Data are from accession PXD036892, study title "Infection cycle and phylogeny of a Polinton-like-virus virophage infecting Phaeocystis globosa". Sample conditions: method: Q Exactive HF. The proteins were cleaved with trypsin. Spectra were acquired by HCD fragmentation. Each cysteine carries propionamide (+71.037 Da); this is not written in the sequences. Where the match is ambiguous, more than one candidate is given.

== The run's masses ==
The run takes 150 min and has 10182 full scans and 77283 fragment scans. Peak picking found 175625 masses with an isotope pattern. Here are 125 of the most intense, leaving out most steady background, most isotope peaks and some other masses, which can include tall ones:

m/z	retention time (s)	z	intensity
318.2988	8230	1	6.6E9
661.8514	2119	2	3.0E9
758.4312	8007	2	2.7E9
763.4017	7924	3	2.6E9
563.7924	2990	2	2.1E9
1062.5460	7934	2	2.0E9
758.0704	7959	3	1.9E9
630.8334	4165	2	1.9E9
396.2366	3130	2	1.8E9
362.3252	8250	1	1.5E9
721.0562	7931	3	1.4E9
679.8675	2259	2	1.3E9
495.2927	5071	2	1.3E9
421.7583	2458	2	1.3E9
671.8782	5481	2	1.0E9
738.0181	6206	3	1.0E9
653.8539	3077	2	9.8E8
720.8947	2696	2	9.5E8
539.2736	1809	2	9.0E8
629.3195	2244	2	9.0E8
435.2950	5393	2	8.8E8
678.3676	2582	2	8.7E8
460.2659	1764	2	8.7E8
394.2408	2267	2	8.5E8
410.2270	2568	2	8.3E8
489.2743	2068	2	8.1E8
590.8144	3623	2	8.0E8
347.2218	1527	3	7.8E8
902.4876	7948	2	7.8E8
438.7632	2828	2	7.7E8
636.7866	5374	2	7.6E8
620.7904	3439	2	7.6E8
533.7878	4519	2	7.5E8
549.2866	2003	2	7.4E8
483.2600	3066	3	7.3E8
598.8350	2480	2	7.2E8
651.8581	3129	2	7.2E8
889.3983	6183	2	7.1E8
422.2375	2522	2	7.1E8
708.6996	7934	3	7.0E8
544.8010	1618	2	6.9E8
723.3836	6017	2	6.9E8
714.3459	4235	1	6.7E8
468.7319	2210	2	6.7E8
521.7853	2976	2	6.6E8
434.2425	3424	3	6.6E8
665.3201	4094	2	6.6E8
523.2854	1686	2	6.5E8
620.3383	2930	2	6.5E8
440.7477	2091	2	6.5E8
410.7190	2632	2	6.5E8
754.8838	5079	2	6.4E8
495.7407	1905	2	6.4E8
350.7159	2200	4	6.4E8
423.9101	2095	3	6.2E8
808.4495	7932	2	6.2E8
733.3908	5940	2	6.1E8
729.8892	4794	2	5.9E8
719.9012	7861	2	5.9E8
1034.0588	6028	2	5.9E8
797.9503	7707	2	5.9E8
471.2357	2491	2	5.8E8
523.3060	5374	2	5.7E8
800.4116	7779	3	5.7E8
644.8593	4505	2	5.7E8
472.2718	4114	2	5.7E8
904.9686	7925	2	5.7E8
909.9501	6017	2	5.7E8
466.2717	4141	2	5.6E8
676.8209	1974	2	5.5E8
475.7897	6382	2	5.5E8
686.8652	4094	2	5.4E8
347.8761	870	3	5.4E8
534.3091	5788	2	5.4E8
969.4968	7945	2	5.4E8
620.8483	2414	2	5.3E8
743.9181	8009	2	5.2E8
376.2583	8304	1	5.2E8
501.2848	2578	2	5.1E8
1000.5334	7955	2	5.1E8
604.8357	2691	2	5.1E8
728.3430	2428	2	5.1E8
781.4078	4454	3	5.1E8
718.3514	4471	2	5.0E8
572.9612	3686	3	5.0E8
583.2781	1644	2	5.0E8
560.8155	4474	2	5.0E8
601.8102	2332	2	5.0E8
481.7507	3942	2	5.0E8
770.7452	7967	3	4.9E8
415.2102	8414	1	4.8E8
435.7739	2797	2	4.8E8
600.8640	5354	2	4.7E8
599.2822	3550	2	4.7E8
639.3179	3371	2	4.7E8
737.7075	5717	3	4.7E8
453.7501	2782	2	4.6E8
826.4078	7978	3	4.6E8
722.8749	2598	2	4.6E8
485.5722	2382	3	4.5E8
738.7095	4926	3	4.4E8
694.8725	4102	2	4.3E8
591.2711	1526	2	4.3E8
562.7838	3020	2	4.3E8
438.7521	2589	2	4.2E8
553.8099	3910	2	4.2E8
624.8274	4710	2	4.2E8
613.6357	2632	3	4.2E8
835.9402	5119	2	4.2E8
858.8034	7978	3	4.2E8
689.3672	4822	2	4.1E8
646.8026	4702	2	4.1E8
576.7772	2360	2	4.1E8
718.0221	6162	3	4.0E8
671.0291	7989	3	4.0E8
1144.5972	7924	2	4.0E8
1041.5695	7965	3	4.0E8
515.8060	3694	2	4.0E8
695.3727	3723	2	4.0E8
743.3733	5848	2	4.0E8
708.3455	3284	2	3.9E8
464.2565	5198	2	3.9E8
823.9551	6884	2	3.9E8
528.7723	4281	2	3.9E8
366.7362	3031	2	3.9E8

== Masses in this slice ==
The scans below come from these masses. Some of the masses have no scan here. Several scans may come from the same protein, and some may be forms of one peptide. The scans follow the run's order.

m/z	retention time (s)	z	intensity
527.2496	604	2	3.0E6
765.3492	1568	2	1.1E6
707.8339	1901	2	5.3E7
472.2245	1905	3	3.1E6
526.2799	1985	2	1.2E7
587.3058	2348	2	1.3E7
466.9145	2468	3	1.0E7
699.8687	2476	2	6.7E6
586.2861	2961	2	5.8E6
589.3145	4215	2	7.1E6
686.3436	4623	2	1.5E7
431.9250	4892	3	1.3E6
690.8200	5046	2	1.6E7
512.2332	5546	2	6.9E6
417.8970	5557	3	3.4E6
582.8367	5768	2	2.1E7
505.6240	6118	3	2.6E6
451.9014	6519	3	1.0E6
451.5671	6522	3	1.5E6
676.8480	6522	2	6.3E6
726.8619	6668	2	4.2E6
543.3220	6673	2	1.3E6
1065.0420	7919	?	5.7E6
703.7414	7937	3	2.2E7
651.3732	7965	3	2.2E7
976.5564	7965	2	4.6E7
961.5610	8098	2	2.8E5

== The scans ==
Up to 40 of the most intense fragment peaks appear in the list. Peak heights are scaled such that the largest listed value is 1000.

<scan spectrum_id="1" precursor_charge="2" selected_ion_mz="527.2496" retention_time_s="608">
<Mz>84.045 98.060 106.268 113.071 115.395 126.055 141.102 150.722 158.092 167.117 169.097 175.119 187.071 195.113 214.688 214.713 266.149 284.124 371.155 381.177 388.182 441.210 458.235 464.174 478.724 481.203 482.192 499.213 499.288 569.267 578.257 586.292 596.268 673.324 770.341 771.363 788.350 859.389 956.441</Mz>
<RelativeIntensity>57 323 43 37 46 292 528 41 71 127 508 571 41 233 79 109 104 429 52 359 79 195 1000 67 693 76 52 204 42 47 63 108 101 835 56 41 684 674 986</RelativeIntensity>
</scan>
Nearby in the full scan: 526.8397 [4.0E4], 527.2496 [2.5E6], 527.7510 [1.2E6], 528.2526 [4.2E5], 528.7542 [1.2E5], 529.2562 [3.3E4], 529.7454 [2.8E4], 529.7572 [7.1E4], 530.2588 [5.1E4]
Rank 1: PPADSQPGER (firm, 99%)
Fragment ions:
175.119,y1
458.235,y4
586.292,y5
673.324,y6
788.350,y7
859.389,y8
956.441,y9
478.724,y9^2+
195.113,b2
266.149,b3
381.177,b4
596.268,b6
158.092,y1-NH3
441.210,y4-NH3
569.267,y5-NH3
770.341,y7-H2O
578.257,b6-H2O
167.117,a2
141.102,internal-PA-CO
169.097,internal-PA
187.071,internal-AD
284.124,internal-PAD
371.155,internal-PADS
499.213,internal-PADSQ
84.045,immonium E-H2O

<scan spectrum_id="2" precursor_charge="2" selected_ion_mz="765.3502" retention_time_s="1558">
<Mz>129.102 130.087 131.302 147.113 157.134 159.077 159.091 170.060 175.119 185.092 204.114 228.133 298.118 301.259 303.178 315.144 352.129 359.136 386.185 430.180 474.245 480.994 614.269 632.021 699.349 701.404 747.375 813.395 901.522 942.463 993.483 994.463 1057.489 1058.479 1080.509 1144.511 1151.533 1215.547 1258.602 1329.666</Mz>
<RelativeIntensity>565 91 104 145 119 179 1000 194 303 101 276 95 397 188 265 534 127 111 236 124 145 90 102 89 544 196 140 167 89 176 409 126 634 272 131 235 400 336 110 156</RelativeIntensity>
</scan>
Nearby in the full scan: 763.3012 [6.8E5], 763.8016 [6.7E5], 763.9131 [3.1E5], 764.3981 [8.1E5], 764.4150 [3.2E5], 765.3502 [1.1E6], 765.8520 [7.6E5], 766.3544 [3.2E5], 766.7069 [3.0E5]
Rank 1: WQASPM(+15.99)NPQNGGAR (firm, 99%)
Fragment ions:
175.119,y1
303.178,y3
474.245,y5
699.349,y7
813.395,y8
1057.489,y10
1144.511,y11
1215.547,y12
315.144,b2
386.185,b3
993.483,y10-CH4SO
298.118,b2-NH3
159.077,internal-AS
185.092,internal-SP
359.136,internal-PM(+15.99)N
159.091,immonium W

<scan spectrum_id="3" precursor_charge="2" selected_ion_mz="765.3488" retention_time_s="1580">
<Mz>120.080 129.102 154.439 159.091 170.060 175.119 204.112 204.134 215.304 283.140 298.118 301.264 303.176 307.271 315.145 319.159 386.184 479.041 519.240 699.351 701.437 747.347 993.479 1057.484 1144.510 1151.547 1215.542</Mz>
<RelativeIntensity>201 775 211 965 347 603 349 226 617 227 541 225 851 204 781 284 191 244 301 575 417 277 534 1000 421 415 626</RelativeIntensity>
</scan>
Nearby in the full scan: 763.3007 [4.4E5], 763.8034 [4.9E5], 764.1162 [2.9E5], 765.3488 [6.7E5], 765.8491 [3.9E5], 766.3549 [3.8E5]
The same precursor as scan 2 and at about the same time. Shared peaks include that scan's b2, b3, y1, y3, y7, y10, y11 and y12.
Rank 1: WQASPM(+15.99)NPQNGGAR (good, 85%) or something unlisted (speculative, 15%)
Fragment ions:
175.119,y1
303.176,y3
699.351,y7
1057.484,y10
1144.510,y11
1215.542,y12
315.145,b2
386.184,b3
993.479,y10-CH4SO
1151.547,y12-CH4SO
298.118,b2-NH3
159.091,immonium W

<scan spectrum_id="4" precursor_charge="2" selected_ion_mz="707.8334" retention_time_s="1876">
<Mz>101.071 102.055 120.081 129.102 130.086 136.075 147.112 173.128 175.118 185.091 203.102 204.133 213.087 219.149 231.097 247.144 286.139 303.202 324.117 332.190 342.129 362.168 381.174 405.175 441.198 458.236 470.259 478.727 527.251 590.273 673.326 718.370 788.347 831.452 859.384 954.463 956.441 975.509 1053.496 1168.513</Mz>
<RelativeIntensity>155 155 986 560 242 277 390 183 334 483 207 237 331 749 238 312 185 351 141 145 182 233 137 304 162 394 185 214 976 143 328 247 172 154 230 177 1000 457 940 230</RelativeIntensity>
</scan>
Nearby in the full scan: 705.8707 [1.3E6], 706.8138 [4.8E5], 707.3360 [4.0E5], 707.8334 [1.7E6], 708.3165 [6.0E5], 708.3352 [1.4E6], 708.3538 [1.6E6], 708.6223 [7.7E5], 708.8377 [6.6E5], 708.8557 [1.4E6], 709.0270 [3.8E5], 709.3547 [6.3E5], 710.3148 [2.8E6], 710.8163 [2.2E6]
Compared with scan 1, the neutral mass is about 361.17 Da heavier. The peaks in common include that scan's y1, y4, y6, y7, y8, y9 and y9^2+.
Rank 1: FVDPPADSQPGER (firm, 99%)
Fragment ions:
175.118,y1
458.236,y4
673.326,y6
788.347,y7
859.384,y8
956.441,y9
478.727,y9^2+
1053.496,y10
527.251,y10^2+
1168.513,y11
247.144,b2
362.168,b3
219.149,a2
185.091,internal-DP-CO
213.087,internal-DP
381.174,internal-DPPA
101.071,immonium Q
102.055,immonium E
120.081,immonium F

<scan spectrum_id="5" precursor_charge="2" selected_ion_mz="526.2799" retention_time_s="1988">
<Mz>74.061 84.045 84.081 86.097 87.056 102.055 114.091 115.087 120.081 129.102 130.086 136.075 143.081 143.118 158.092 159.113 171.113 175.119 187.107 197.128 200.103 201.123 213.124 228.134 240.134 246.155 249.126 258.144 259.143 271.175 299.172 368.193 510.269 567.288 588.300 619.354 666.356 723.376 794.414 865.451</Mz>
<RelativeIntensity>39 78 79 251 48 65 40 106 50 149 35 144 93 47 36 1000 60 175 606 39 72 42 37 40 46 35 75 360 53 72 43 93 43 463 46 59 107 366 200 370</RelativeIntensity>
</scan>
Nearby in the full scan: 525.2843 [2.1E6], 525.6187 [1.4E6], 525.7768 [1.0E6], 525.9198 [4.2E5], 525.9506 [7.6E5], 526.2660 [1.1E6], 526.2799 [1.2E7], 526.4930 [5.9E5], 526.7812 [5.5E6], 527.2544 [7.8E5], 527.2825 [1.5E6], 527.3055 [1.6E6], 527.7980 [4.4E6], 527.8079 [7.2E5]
Rank 1: SVAAGVGAYTR (firm, 99%)
Fragment ions:
175.119,y1
510.269,y4
567.288,y5
666.356,y6
723.376,y7
794.414,y8
865.451,y9
187.107,b2
258.144,b3
158.092,y1-NH3
259.143,y2-NH3
240.134,b3-H2O
368.193,b5-H2O
159.113,a2
115.087,internal-AA-CO
143.081,internal-AA
143.118,internal-VA-CO
171.113,internal-VA
200.103,internal-AAG
228.134,internal-AGV
299.172,internal-VAAG
74.061,immonium T
136.075,immonium Y

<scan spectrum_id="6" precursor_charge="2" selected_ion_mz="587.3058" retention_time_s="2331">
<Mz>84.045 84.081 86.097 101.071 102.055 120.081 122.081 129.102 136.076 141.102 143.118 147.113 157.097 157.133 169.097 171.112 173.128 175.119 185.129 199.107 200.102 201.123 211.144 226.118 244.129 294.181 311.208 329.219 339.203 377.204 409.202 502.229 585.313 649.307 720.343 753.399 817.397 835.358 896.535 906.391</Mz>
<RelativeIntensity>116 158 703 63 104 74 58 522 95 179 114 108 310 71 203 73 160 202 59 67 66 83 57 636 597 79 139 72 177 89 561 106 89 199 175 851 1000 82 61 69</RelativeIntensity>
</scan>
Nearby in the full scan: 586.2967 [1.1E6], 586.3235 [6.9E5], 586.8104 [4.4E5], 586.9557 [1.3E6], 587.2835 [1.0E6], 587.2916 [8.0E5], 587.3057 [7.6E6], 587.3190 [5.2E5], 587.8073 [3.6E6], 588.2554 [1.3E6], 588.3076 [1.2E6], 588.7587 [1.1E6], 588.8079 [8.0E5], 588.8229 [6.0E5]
Rank 1: GVSLPAGAM(+15.99)GAAR (firm, 99%)
Fragment ions:
175.119,y1
649.307,y7
720.343,y8
817.397,y9
409.202,y9^2+
157.097,b2
244.129,b3
585.313,y7-CH4SO
753.399,y9-CH4SO
377.204,y9-CH4SO^2+
226.118,b3-H2O
339.203,b4-H2O
129.102,a2
141.102,internal-PA-CO
169.097,internal-PA
173.128,internal-SL-CO
200.102,internal-AGA
201.123,internal-SL
211.144,internal-LP
86.097,immonium L/I

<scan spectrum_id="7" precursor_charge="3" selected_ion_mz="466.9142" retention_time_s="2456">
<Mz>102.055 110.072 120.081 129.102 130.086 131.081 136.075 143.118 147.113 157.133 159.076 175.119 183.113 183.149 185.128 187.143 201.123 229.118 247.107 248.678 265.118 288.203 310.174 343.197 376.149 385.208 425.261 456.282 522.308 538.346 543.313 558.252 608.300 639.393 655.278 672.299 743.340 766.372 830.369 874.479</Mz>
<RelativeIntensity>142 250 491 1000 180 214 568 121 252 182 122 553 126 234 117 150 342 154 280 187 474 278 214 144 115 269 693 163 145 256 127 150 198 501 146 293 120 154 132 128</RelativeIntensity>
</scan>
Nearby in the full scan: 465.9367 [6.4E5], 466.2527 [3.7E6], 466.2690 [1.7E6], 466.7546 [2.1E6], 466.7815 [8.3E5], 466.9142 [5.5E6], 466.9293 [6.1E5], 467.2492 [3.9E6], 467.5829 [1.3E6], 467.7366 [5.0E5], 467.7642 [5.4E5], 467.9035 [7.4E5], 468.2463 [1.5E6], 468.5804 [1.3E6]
Rank 1: VKDILSANTM(+15.99)YK (firm, 99%)
Fragment ions:
147.113,y1
310.174,y2
558.252,y4
672.299,y5
743.340,y6
830.369,y7
343.197,b3
456.282,b4
129.102,y1-H2O
130.086,y1-NH3
608.300,y5-CH4SO
655.278,y5-NH3
766.372,y7-CH4SO
136.075,immonium Y

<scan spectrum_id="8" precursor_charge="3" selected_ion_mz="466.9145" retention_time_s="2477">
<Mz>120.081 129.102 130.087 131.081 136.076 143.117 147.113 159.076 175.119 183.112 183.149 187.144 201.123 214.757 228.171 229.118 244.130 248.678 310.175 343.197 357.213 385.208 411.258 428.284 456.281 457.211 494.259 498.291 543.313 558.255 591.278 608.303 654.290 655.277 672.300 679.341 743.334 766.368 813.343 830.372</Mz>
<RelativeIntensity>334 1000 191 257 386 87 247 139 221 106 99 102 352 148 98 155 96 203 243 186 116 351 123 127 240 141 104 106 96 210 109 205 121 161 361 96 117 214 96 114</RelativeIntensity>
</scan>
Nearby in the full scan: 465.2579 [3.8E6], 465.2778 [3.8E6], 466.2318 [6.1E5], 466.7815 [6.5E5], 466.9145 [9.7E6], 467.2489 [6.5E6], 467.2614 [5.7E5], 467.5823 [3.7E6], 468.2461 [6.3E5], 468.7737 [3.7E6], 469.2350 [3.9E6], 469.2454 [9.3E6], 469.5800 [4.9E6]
The same precursor as scan 7 and at about the same time. Shared peaks include that scan's b3, b4, y1, y2, y4, y5, y6 and y7.
Rank 1: VKDILSANTM(+15.99)YK (firm, 99%)
Fragment ions:
147.113,y1
310.175,y2
457.211,y3
558.255,y4
672.300,y5
743.334,y6
830.372,y7
228.171,b2
343.197,b3
456.281,b4
129.102,y1-H2O
130.087,y1-NH3
494.259,y4-CH4SO
608.303,y5-CH4SO
654.290,y5-H2O
655.277,y5-NH3
679.341,y6-CH4SO
766.368,y7-CH4SO
813.343,y7-NH3
428.284,a4
357.213,internal-KDI
136.076,immonium Y

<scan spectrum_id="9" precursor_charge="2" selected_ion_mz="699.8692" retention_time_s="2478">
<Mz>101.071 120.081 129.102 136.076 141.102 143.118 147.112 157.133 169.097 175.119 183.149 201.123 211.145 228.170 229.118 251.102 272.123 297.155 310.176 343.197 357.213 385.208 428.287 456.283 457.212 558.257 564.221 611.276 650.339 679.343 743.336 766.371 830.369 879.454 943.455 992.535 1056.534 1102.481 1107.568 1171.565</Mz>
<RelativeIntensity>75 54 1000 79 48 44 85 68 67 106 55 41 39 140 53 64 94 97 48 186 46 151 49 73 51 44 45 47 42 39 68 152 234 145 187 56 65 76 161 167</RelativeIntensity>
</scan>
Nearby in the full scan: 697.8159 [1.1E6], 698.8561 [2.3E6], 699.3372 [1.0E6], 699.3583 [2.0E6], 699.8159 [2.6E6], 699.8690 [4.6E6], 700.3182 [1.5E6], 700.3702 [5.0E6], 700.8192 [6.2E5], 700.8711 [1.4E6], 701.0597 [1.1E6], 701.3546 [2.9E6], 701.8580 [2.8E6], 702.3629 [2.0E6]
Same neutral mass as scan 8, at another charge and at about the same time. Shared peaks include scan 8's b3, b4, y1, y2, y3, y4, y6 and y7.
Rank 1: VKDILSANTM(+15.99)YK (firm, 99%)
Fragment ions:
147.112,y1
310.176,y2
457.212,y3
558.257,y4
743.336,y6
830.369,y7
943.455,y8
1056.534,y9
1171.565,y10
650.339,y11^2+
228.170,b2
343.197,b3
456.283,b4
129.102,y1-H2O
679.343,y6-CH4SO
766.371,y7-CH4SO
879.454,y8-CH4SO
992.535,y9-CH4SO
1107.568,y10-CH4SO
211.145,b2-NH3
428.287,a4
357.213,internal-KDI
136.076,immonium Y

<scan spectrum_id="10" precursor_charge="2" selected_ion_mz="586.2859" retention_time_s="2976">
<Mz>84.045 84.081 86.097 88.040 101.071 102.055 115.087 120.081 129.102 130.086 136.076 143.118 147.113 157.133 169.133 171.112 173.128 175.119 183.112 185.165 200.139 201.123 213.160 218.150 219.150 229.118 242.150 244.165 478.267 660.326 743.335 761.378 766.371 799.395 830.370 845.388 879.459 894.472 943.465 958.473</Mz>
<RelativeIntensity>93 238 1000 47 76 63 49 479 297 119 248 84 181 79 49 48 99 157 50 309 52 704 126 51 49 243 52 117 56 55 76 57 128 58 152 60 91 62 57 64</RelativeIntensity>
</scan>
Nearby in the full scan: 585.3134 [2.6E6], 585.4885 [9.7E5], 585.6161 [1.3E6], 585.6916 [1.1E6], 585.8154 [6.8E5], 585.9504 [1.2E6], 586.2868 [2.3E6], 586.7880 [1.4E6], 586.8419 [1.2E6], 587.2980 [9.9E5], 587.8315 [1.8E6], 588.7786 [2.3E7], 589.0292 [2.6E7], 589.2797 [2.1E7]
Relative to scan 7, this peptide measures about 227.16 Da lighter. Shared peaks include scan 7's y1, y6 and y7. Moved by the same mass: scan 7's b4 to 229.118 (b2 here).
Rank 1: DILSANTM(+15.99)YK (good, 90%)
Fragment ions:
147.113,y1
743.335,y6
830.370,y7
229.118,b2
129.102,y1-H2O
130.086,y1-NH3
766.371,y7-CH4SO
879.459,y8-CH4SO
88.040,a1
201.123,a2
84.081,immonium K-NH3
86.097,immonium L/I
136.076,immonium Y

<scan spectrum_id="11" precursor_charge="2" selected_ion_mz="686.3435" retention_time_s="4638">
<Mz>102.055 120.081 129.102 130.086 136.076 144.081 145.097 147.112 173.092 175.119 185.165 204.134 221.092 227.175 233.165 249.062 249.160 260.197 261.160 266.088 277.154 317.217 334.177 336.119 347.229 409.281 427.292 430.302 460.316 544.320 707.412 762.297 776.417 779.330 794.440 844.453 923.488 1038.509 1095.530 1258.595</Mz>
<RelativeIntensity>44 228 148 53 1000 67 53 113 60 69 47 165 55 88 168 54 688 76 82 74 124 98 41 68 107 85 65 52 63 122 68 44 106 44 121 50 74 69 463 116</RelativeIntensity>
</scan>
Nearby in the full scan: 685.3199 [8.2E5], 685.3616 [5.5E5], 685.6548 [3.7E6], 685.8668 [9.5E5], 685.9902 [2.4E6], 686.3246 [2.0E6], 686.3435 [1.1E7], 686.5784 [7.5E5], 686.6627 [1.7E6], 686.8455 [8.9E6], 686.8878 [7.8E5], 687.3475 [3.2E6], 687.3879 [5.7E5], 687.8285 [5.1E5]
Rank 1: IYGDESYNLLGK (firm, 99%)
Fragment ions:
147.112,y1
204.134,y2
317.217,y3
430.302,y4
707.412,y6
794.440,y7
923.488,y8
1038.509,y9
1095.530,y10
1258.595,y11
277.154,b2
334.177,b3
129.102,y1-H2O
130.086,y1-NH3
249.160,a2
221.092,internal-YG
227.175,internal-LL
336.119,internal-YGD
102.055,immonium E
136.076,immonium Y

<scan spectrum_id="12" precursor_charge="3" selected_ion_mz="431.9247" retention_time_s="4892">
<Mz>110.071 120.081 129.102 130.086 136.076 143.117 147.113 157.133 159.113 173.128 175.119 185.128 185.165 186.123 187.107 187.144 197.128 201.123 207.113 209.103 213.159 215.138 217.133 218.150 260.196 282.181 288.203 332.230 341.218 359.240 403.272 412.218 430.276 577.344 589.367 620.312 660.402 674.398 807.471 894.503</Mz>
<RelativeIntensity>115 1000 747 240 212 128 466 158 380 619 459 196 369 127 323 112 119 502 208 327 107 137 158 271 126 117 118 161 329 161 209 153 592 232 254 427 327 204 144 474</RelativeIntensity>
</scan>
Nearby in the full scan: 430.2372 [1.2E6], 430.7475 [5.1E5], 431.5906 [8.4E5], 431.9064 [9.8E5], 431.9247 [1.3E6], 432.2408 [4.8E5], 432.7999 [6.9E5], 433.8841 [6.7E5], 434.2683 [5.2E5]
Rank 1: VSLVSFASVAGKK with an M+1 precursor (firm, 99%)
Fragment ions:
147.113,y1
332.230,y3
589.367,y6
660.402,y7
807.471,y8
894.503,y9
187.107,b2
129.102,y1-H2O
130.086,y1-NH3
282.181,b3-H2O
159.113,a2
120.081,immonium F

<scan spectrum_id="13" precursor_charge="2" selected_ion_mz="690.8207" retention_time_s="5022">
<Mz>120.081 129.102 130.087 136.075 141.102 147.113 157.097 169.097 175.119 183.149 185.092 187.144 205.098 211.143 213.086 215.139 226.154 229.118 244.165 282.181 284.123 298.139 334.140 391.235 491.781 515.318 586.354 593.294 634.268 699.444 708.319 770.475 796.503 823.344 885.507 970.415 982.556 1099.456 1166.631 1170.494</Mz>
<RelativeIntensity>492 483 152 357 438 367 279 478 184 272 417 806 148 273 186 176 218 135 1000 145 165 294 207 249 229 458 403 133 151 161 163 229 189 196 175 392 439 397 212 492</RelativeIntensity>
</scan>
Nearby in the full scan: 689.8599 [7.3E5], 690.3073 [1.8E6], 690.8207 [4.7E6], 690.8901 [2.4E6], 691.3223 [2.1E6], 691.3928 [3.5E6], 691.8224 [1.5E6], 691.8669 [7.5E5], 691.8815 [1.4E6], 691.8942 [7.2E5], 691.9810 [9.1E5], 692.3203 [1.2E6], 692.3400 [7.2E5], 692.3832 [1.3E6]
Rank 1: unknown

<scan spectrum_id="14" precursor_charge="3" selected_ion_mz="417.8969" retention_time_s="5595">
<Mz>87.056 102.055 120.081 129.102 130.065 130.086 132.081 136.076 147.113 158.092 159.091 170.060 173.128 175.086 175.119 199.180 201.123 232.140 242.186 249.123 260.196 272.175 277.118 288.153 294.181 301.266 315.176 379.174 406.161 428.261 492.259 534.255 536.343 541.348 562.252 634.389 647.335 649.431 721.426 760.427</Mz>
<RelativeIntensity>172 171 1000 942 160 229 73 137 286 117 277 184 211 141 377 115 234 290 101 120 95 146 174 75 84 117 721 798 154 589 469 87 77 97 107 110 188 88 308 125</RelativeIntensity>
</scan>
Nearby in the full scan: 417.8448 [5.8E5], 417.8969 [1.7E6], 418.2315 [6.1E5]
Rank 1: LKFEELLM(+15.99)GR (firm, 98%)
Fragment ions:
175.119,y1
232.140,y2
379.174,y3
492.259,y4
242.186,b2
647.335,b5
760.427,b6
158.092,y1-NH3
315.176,y3-CH4SO
428.261,y4-CH4SO
541.348,y5-CH4SO
249.123,internal-FE-CO
277.118,internal-FE
406.161,internal-FEE
534.255,internal-KFEE
102.055,immonium E
120.081,immonium F

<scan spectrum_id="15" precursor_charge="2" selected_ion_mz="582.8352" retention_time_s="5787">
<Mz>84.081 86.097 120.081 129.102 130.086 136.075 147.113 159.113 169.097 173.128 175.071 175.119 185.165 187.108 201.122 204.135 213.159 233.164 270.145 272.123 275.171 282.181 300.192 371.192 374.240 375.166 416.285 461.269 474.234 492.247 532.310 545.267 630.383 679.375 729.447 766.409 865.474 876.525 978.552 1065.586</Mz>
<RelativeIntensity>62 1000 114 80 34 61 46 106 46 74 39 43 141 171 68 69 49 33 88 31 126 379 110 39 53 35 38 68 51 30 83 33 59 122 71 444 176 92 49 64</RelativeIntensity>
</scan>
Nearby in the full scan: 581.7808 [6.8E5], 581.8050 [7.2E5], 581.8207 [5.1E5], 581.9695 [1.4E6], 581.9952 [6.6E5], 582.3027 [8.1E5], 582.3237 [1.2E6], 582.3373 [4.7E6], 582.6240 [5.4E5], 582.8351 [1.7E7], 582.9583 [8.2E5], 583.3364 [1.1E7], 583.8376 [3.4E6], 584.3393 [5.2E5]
Rank 1: VSLVSFASVAGK (firm, 99%)
Fragment ions:
147.113,y1
204.135,y2
275.171,y3
374.240,y4
461.269,y5
532.310,y6
679.375,y7
766.409,y8
865.474,y9
978.552,y10
1065.586,y11
187.108,b2
300.192,b3
129.102,y1-H2O
130.086,y1-NH3
169.097,b2-H2O
282.181,b3-H2O
159.113,a2
173.128,internal-SL-CO
185.165,internal-LV-CO
201.122,internal-SL
213.159,internal-LV
84.081,immonium K-NH3
86.097,immonium L/I
120.081,immonium F

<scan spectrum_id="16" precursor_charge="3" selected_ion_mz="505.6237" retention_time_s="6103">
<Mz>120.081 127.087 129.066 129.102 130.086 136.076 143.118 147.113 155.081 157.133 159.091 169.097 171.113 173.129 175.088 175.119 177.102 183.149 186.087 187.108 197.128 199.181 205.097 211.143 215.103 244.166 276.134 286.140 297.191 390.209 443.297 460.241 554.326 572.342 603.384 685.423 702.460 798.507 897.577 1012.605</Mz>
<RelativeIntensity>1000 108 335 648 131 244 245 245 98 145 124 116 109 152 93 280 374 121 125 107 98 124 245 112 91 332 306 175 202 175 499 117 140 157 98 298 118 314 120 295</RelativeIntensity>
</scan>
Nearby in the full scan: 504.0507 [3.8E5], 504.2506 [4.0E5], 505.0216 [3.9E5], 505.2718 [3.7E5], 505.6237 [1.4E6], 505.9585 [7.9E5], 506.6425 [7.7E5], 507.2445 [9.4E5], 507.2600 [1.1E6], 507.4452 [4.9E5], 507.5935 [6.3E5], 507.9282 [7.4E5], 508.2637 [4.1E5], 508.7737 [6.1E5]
Rank 1: GAGFAVDVLLEPAKK (firm, 99%)
Fragment ions:
147.113,y1
443.297,y4
572.342,y5
685.423,y6
798.507,y7
897.577,y8
1012.605,y9
129.066,b2
186.087,b3
129.102,y1-H2O
130.086,y1-NH3
554.326,y5-H2O
143.118,internal-AV-CO
169.097,internal-PA
171.113,internal-AV
177.102,internal-GF-CO
187.108,internal-VD-CO
205.097,internal-GF
215.103,internal-VD
276.134,internal-AGF
286.140,internal-AVD
297.191,internal-PAK
120.081,immonium F

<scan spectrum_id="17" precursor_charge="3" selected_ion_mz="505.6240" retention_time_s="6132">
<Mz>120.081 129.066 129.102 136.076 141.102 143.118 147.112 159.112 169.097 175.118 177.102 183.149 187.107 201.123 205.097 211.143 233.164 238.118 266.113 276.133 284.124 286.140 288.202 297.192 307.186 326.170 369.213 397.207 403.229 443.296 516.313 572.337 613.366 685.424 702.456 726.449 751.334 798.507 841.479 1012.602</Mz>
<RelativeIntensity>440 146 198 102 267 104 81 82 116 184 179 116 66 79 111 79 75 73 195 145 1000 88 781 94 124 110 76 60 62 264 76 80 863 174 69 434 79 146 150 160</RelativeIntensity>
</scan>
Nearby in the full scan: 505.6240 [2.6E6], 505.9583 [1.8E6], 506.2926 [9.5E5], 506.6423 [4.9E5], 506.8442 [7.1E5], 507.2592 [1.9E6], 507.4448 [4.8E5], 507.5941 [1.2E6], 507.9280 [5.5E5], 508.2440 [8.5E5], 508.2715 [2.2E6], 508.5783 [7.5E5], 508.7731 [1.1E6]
The same precursor as scan 16 and at about the same time. The peaks in common include that scan's b2, y1, y4, y5, y6, y7 and y9.
Rank 1: GAGFAVDVLLEPAKK (firm, 99%)
Fragment ions:
147.112,y1
443.296,y4
572.337,y5
685.424,y6
798.507,y7
1012.602,y9
129.066,b2
129.102,y1-H2O
120.081,immonium F

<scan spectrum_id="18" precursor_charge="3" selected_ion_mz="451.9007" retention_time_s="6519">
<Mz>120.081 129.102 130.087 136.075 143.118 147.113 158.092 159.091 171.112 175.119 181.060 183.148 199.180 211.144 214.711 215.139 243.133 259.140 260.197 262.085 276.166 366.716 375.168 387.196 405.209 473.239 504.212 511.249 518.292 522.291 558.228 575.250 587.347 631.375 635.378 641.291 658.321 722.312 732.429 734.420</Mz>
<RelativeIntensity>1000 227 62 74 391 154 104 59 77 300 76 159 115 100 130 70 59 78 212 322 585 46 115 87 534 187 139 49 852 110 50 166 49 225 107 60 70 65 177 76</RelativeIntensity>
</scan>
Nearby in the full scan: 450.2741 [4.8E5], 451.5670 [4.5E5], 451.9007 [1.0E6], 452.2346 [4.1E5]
Rank 1: NM(+15.99)LEAFIIETR with an M+1 precursor (firm, 99%)
Fragment ions:
175.119,y1
276.166,y2
405.209,y3
518.292,y4
631.375,y5
262.085,b2
375.168,b3
504.212,b4
575.250,b5
722.312,b6
158.092,y1-NH3
259.140,y2-NH3
387.196,y3-H2O
511.249,b5-CH4SO
558.228,b5-NH3
658.321,b6-CH4SO
215.139,internal-LE-CO
243.133,internal-LE
120.081,immonium F

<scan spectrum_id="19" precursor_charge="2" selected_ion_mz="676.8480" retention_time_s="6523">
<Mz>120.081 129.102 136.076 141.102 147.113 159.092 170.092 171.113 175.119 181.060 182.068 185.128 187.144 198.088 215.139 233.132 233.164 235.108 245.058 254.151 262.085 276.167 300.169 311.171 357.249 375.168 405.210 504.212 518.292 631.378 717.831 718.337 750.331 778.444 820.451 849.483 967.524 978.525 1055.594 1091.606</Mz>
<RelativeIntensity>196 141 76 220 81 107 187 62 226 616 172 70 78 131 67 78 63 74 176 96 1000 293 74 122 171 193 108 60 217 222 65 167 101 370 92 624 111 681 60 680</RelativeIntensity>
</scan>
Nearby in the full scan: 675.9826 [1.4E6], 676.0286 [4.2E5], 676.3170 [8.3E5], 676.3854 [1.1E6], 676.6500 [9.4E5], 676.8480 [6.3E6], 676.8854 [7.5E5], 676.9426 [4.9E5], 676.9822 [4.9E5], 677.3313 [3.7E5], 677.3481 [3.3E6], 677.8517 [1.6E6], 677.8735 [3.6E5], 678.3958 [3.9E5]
Rank 1: NM(+15.99)LEAFIIETR (firm, 99%)
Fragment ions:
175.119,y1
276.167,y2
405.210,y3
518.292,y4
631.378,y5
778.444,y6
849.483,y7
978.525,y8
1091.606,y9
262.085,b2
375.168,b3
504.212,b4
198.088,b2-CH4SO
245.058,b2-NH3
311.171,b3-CH4SO
120.081,immonium F

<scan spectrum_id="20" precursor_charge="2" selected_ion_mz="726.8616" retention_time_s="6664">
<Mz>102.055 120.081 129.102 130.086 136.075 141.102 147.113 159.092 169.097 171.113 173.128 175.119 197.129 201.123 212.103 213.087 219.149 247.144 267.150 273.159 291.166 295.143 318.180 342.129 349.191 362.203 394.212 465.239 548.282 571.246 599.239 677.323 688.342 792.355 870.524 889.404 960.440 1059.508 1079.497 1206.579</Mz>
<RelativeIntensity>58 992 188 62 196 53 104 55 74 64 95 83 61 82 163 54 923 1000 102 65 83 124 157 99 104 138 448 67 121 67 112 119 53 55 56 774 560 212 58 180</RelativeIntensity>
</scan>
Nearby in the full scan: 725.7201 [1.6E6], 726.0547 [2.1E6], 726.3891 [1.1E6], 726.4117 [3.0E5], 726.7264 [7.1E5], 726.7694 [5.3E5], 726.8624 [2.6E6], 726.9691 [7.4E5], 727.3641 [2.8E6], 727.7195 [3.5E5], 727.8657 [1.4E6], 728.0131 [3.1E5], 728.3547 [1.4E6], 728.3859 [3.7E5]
Rank 1: VFFVAPDEWASGK (firm, 99%)
Fragment ions:
147.113,y1
291.166,y3
362.203,y4
548.282,y5
677.323,y6
792.355,y7
889.404,y8
960.440,y9
1059.508,y10
1206.579,y11
247.144,b2
394.212,b3
129.102,y1-H2O
130.086,y1-NH3
273.159,y3-H2O
219.149,a2
141.102,internal-AP-CO
169.097,internal-AP
171.113,internal-VA
213.087,internal-PD
267.150,internal-FF-CO
295.143,internal-FF
318.180,internal-FVA
342.129,internal-PDE
102.055,immonium E
120.081,immonium F
159.092,immonium W

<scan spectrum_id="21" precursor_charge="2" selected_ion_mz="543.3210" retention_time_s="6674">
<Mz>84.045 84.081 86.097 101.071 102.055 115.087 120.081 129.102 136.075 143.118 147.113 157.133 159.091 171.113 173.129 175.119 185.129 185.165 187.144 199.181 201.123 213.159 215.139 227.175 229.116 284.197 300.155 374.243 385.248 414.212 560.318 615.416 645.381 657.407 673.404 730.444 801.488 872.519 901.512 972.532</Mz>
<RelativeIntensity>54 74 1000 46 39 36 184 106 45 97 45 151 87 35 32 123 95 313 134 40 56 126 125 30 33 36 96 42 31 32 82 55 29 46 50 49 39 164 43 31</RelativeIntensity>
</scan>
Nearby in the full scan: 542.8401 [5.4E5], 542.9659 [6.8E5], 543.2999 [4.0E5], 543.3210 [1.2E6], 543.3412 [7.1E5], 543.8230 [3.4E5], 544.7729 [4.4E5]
Rank 1: VAELKEQIR (speculative, 35%) or something unlisted (fair, 65%)
Fragment ions:
175.119,y1
673.404,y5
171.113,b2
300.155,b3
143.118,a2
84.045,immonium E-H2O
84.081,immonium K-NH3
86.097,immonium L/I
101.071,immonium Q
102.055,immonium E

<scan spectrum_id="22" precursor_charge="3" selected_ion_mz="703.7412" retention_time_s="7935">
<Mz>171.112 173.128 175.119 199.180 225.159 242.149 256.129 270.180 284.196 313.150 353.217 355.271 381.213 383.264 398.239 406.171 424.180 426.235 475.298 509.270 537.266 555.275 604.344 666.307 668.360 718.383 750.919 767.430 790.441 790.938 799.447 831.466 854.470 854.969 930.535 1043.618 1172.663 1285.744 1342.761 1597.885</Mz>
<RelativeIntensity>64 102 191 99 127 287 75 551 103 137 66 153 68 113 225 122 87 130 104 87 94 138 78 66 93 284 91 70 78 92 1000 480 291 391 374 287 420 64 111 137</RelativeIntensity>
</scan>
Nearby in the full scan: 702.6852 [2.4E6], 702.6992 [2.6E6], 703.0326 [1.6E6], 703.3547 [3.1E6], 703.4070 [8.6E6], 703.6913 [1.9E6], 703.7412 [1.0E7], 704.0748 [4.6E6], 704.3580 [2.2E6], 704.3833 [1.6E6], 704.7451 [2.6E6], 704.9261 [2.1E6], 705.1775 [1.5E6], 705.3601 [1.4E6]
Rank 1: VGIIQPGTGIELVLNEATKR with an M+1 precursor (firm, 99%)
Fragment ions:
175.119,y1
475.298,y4
604.344,y5
718.383,y6
831.466,y7
930.535,y8
1043.618,y9
1172.663,y10
1285.744,y11
1342.761,y12
750.919,y14^2+
1597.885,y15
799.447,y15^2+
270.180,b3
383.264,b4
790.441,y15-H2O^2+
790.938,y15-NH3^2+
854.470,y16-H2O^2+
854.969,y16-NH3^2+
355.271,a4
171.112,internal-GI
242.149,internal-IQ
256.129,internal-PGT
284.196,internal-GII
313.150,internal-PGTG
426.235,internal-PGTGI
555.275,internal-PGTGIE

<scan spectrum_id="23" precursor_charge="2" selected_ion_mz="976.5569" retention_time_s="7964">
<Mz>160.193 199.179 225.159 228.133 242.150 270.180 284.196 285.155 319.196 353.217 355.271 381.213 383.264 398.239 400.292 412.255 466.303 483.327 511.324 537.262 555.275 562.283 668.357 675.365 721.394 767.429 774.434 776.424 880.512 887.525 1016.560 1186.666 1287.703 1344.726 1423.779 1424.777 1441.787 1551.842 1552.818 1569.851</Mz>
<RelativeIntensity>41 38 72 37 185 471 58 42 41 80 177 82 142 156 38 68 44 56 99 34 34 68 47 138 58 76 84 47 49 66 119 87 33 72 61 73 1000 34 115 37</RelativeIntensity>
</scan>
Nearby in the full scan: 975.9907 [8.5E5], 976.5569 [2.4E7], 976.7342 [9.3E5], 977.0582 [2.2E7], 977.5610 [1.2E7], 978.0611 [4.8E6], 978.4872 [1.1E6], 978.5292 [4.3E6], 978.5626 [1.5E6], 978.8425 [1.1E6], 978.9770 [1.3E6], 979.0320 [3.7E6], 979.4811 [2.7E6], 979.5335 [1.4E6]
Rank 1: VGIIQPGTGIELVLNEATK (firm, 99%)
Fragment ions:
319.196,y3
562.283,y5
675.365,y6
774.434,y7
887.525,y8
1016.560,y9
1186.666,y11
1287.703,y12
1344.726,y13
1441.787,y14
721.394,y14^2+
1569.851,y15
270.180,b3
383.264,b4
511.324,b5
1423.779,y14-H2O
1551.842,y15-H2O
1552.818,y15-NH3
776.424,y15-H2O^2+
355.271,a4
483.327,a5
228.133,internal-LN
242.150,internal-IQ
284.196,internal-GII
412.255,internal-GIIQ
555.275,internal-PGTGIE
1424.777,y14-H2O isotope

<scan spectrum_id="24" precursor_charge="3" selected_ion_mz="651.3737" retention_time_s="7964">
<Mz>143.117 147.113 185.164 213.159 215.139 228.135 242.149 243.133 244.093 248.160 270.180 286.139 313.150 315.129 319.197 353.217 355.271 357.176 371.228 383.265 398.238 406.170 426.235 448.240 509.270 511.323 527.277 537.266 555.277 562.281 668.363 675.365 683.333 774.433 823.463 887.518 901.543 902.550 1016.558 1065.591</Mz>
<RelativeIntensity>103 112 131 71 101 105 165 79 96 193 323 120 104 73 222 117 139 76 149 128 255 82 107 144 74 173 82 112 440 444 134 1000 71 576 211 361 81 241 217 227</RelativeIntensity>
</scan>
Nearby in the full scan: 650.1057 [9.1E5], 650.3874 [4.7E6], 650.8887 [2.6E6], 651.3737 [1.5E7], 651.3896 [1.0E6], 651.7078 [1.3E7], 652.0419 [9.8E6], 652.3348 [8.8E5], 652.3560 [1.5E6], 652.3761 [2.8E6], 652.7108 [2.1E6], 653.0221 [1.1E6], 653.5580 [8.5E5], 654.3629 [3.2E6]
The same neutral mass as scan 23, in a different charge state and at about the same time. Shared peaks include scan 23's b4, b5, y3, y5, y6, y7, y8 and y9.
Rank 1: VGIIQPGTGIELVLNEATK (firm, 99%)
Fragment ions:
147.113,y1
248.160,y2
319.197,y3
448.240,y4
562.281,y5
675.365,y6
774.433,y7
887.518,y8
1016.558,y9
270.180,b3
383.265,b4
511.323,b5
823.463,b9
1065.591,b11
355.271,a4
185.164,internal-LV-CO
213.159,internal-LV
215.139,internal-IE-CO
228.135,internal-LN
242.149,internal-IQ
243.133,internal-IE
244.093,internal-NE
313.150,internal-PGTG
315.129,internal-NEA
357.176,internal-LNE
426.235,internal-PGTGI
555.277,internal-PGTGIE

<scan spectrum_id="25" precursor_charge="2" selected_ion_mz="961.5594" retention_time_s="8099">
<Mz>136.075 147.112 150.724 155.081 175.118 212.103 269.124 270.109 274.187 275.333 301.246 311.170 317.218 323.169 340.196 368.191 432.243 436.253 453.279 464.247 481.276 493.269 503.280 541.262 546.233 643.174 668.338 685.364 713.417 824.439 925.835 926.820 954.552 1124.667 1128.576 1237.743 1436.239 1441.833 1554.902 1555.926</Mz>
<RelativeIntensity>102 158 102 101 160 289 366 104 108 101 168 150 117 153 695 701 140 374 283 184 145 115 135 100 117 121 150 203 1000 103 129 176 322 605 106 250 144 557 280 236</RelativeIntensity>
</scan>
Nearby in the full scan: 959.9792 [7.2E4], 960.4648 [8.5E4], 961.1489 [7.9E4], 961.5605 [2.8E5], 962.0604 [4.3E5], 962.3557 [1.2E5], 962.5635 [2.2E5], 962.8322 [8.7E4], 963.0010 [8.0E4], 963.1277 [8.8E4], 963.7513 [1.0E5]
Rank 1: GPNVIGFLGLLQPLADGLK (firm, 99%)
Fragment ions:
147.112,y1
317.218,y3
432.243,y4
503.280,y5
713.417,y7
954.552,y9
1124.667,y11
1237.743,y12
1441.833,y14
1554.902,y15
155.081,b2
269.124,b3
368.191,b4
481.276,b5
685.364,b7
824.439,y8-NH3
464.247,b5-NH3
668.338,b7-NH3
340.196,a4
453.279,a5
212.103,internal-PN
311.170,internal-PNV

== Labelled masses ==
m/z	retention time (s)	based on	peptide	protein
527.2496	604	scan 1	PPADSQPGER	tRNA-binding domain-containing protein (A0A7S0HC01)
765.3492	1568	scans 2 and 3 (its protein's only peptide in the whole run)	WQASPM(+15.99)NPQNGGAR	YABBY protein C-terminal domain-containing protein (A0A7S0HC33) (rests on one peptide)
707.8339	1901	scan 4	FVDPPADSQPGER	tRNA-binding domain-containing protein (A0A7S0HC01)
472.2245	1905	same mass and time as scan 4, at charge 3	FVDPPADSQPGER	tRNA-binding domain-containing protein (A0A7S0HC01)
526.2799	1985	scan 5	SVAAGVGAYTR	Acyl-coenzyme A dehydrogenase (A0A7S0I251)
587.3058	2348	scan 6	GVSLPAGAM(+15.99)GAAR	Acyl-coenzyme A dehydrogenase (A0A7S0I251)
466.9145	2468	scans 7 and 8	VKDILSANTM(+15.99)YK	Uncharacterized protein (A0A7S0EL18)
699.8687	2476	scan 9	VKDILSANTM(+15.99)YK	Uncharacterized protein (A0A7S0EL18)
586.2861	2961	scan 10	DILSANTM(+15.99)YK	Uncharacterized protein (A0A7S0EL18)
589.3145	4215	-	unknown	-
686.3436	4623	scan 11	IYGDESYNLLGK	Uncharacterized protein (A0A7S0EL18)
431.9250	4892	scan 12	VSLVSFASVAGKK with an M+1 precursor	Uncharacterized protein (A0A7S0EL18)
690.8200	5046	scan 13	unknown	-
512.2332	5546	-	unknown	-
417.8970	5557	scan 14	LKFEELLM(+15.99)GR	Acyl-coenzyme A dehydrogenase (A0A7S0I251)
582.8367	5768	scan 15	VSLVSFASVAGK	Uncharacterized protein (A0A7S0EL18)
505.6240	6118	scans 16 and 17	GAGFAVDVLLEPAKK	histidine--tRNA ligase (A0A7S0I1U2)
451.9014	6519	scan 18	NM(+15.99)LEAFIIETR with an M+1 precursor	Uncharacterized protein (A0A7S0EL18)
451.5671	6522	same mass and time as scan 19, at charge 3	NM(+15.99)LEAFIIETR	Uncharacterized protein (A0A7S0EL18)
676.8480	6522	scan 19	NM(+15.99)LEAFIIETR	Uncharacterized protein (A0A7S0EL18)
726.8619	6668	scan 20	VFFVAPDEWASGK	histidine--tRNA ligase (A0A7S0I1U2)
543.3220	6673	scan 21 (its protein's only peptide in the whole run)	VAELKEQIR (only a guess)	Uncharacterized protein (A0A7S0I1I1), if the peptide is right (rests on one peptide)
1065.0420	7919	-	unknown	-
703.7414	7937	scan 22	VGIIQPGTGIELVLNEATKR with an M+1 precursor	Uncharacterized protein (A0A7S0EL18)
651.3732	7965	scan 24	VGIIQPGTGIELVLNEATK	Uncharacterized protein (A0A7S0EL18)
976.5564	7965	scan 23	VGIIQPGTGIELVLNEATK	Uncharacterized protein (A0A7S0EL18)
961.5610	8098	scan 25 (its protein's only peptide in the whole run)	GPNVIGFLGLLQPLADGLK	nad1 (rests on one peptide)

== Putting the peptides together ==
- Scans 1 and 4: 2 peptides of tRNA-binding domain-containing protein (PANT1444_LOCUS1034, A0A7S0HC01, Phaeocystis antarctica). These scans cover residues 169-181 of its 241 residues.
- Scans 5, 6 and 14: 3 peptides of Acyl-coenzyme A dehydrogenase (PANT1444_LOCUS19596, A0A7S0I251, Phaeocystis antarctica). These scans cover residues 213-236 and 448-457 of its 589 residues.
- Scans 7, 8, 9, 10, 11, 12, 15, 18, 19, 22, 23 and 24: 8 peptides of Uncharacterized protein (PANT1444_LOCUS8815, A0A7S0EL18, Phaeocystis antarctica). These scans cover residues 29-48, 63-74, 224-236, 299-310 and 680-690 of its 720 residues.
- Scans 16, 17 and 20: 2 peptides of histidine--tRNA ligase (PANT1444_LOCUS19471, A0A7S0I1U2, Phaeocystis antarctica). These scans cover residues 79-93 and 109-121 of its 169 residues.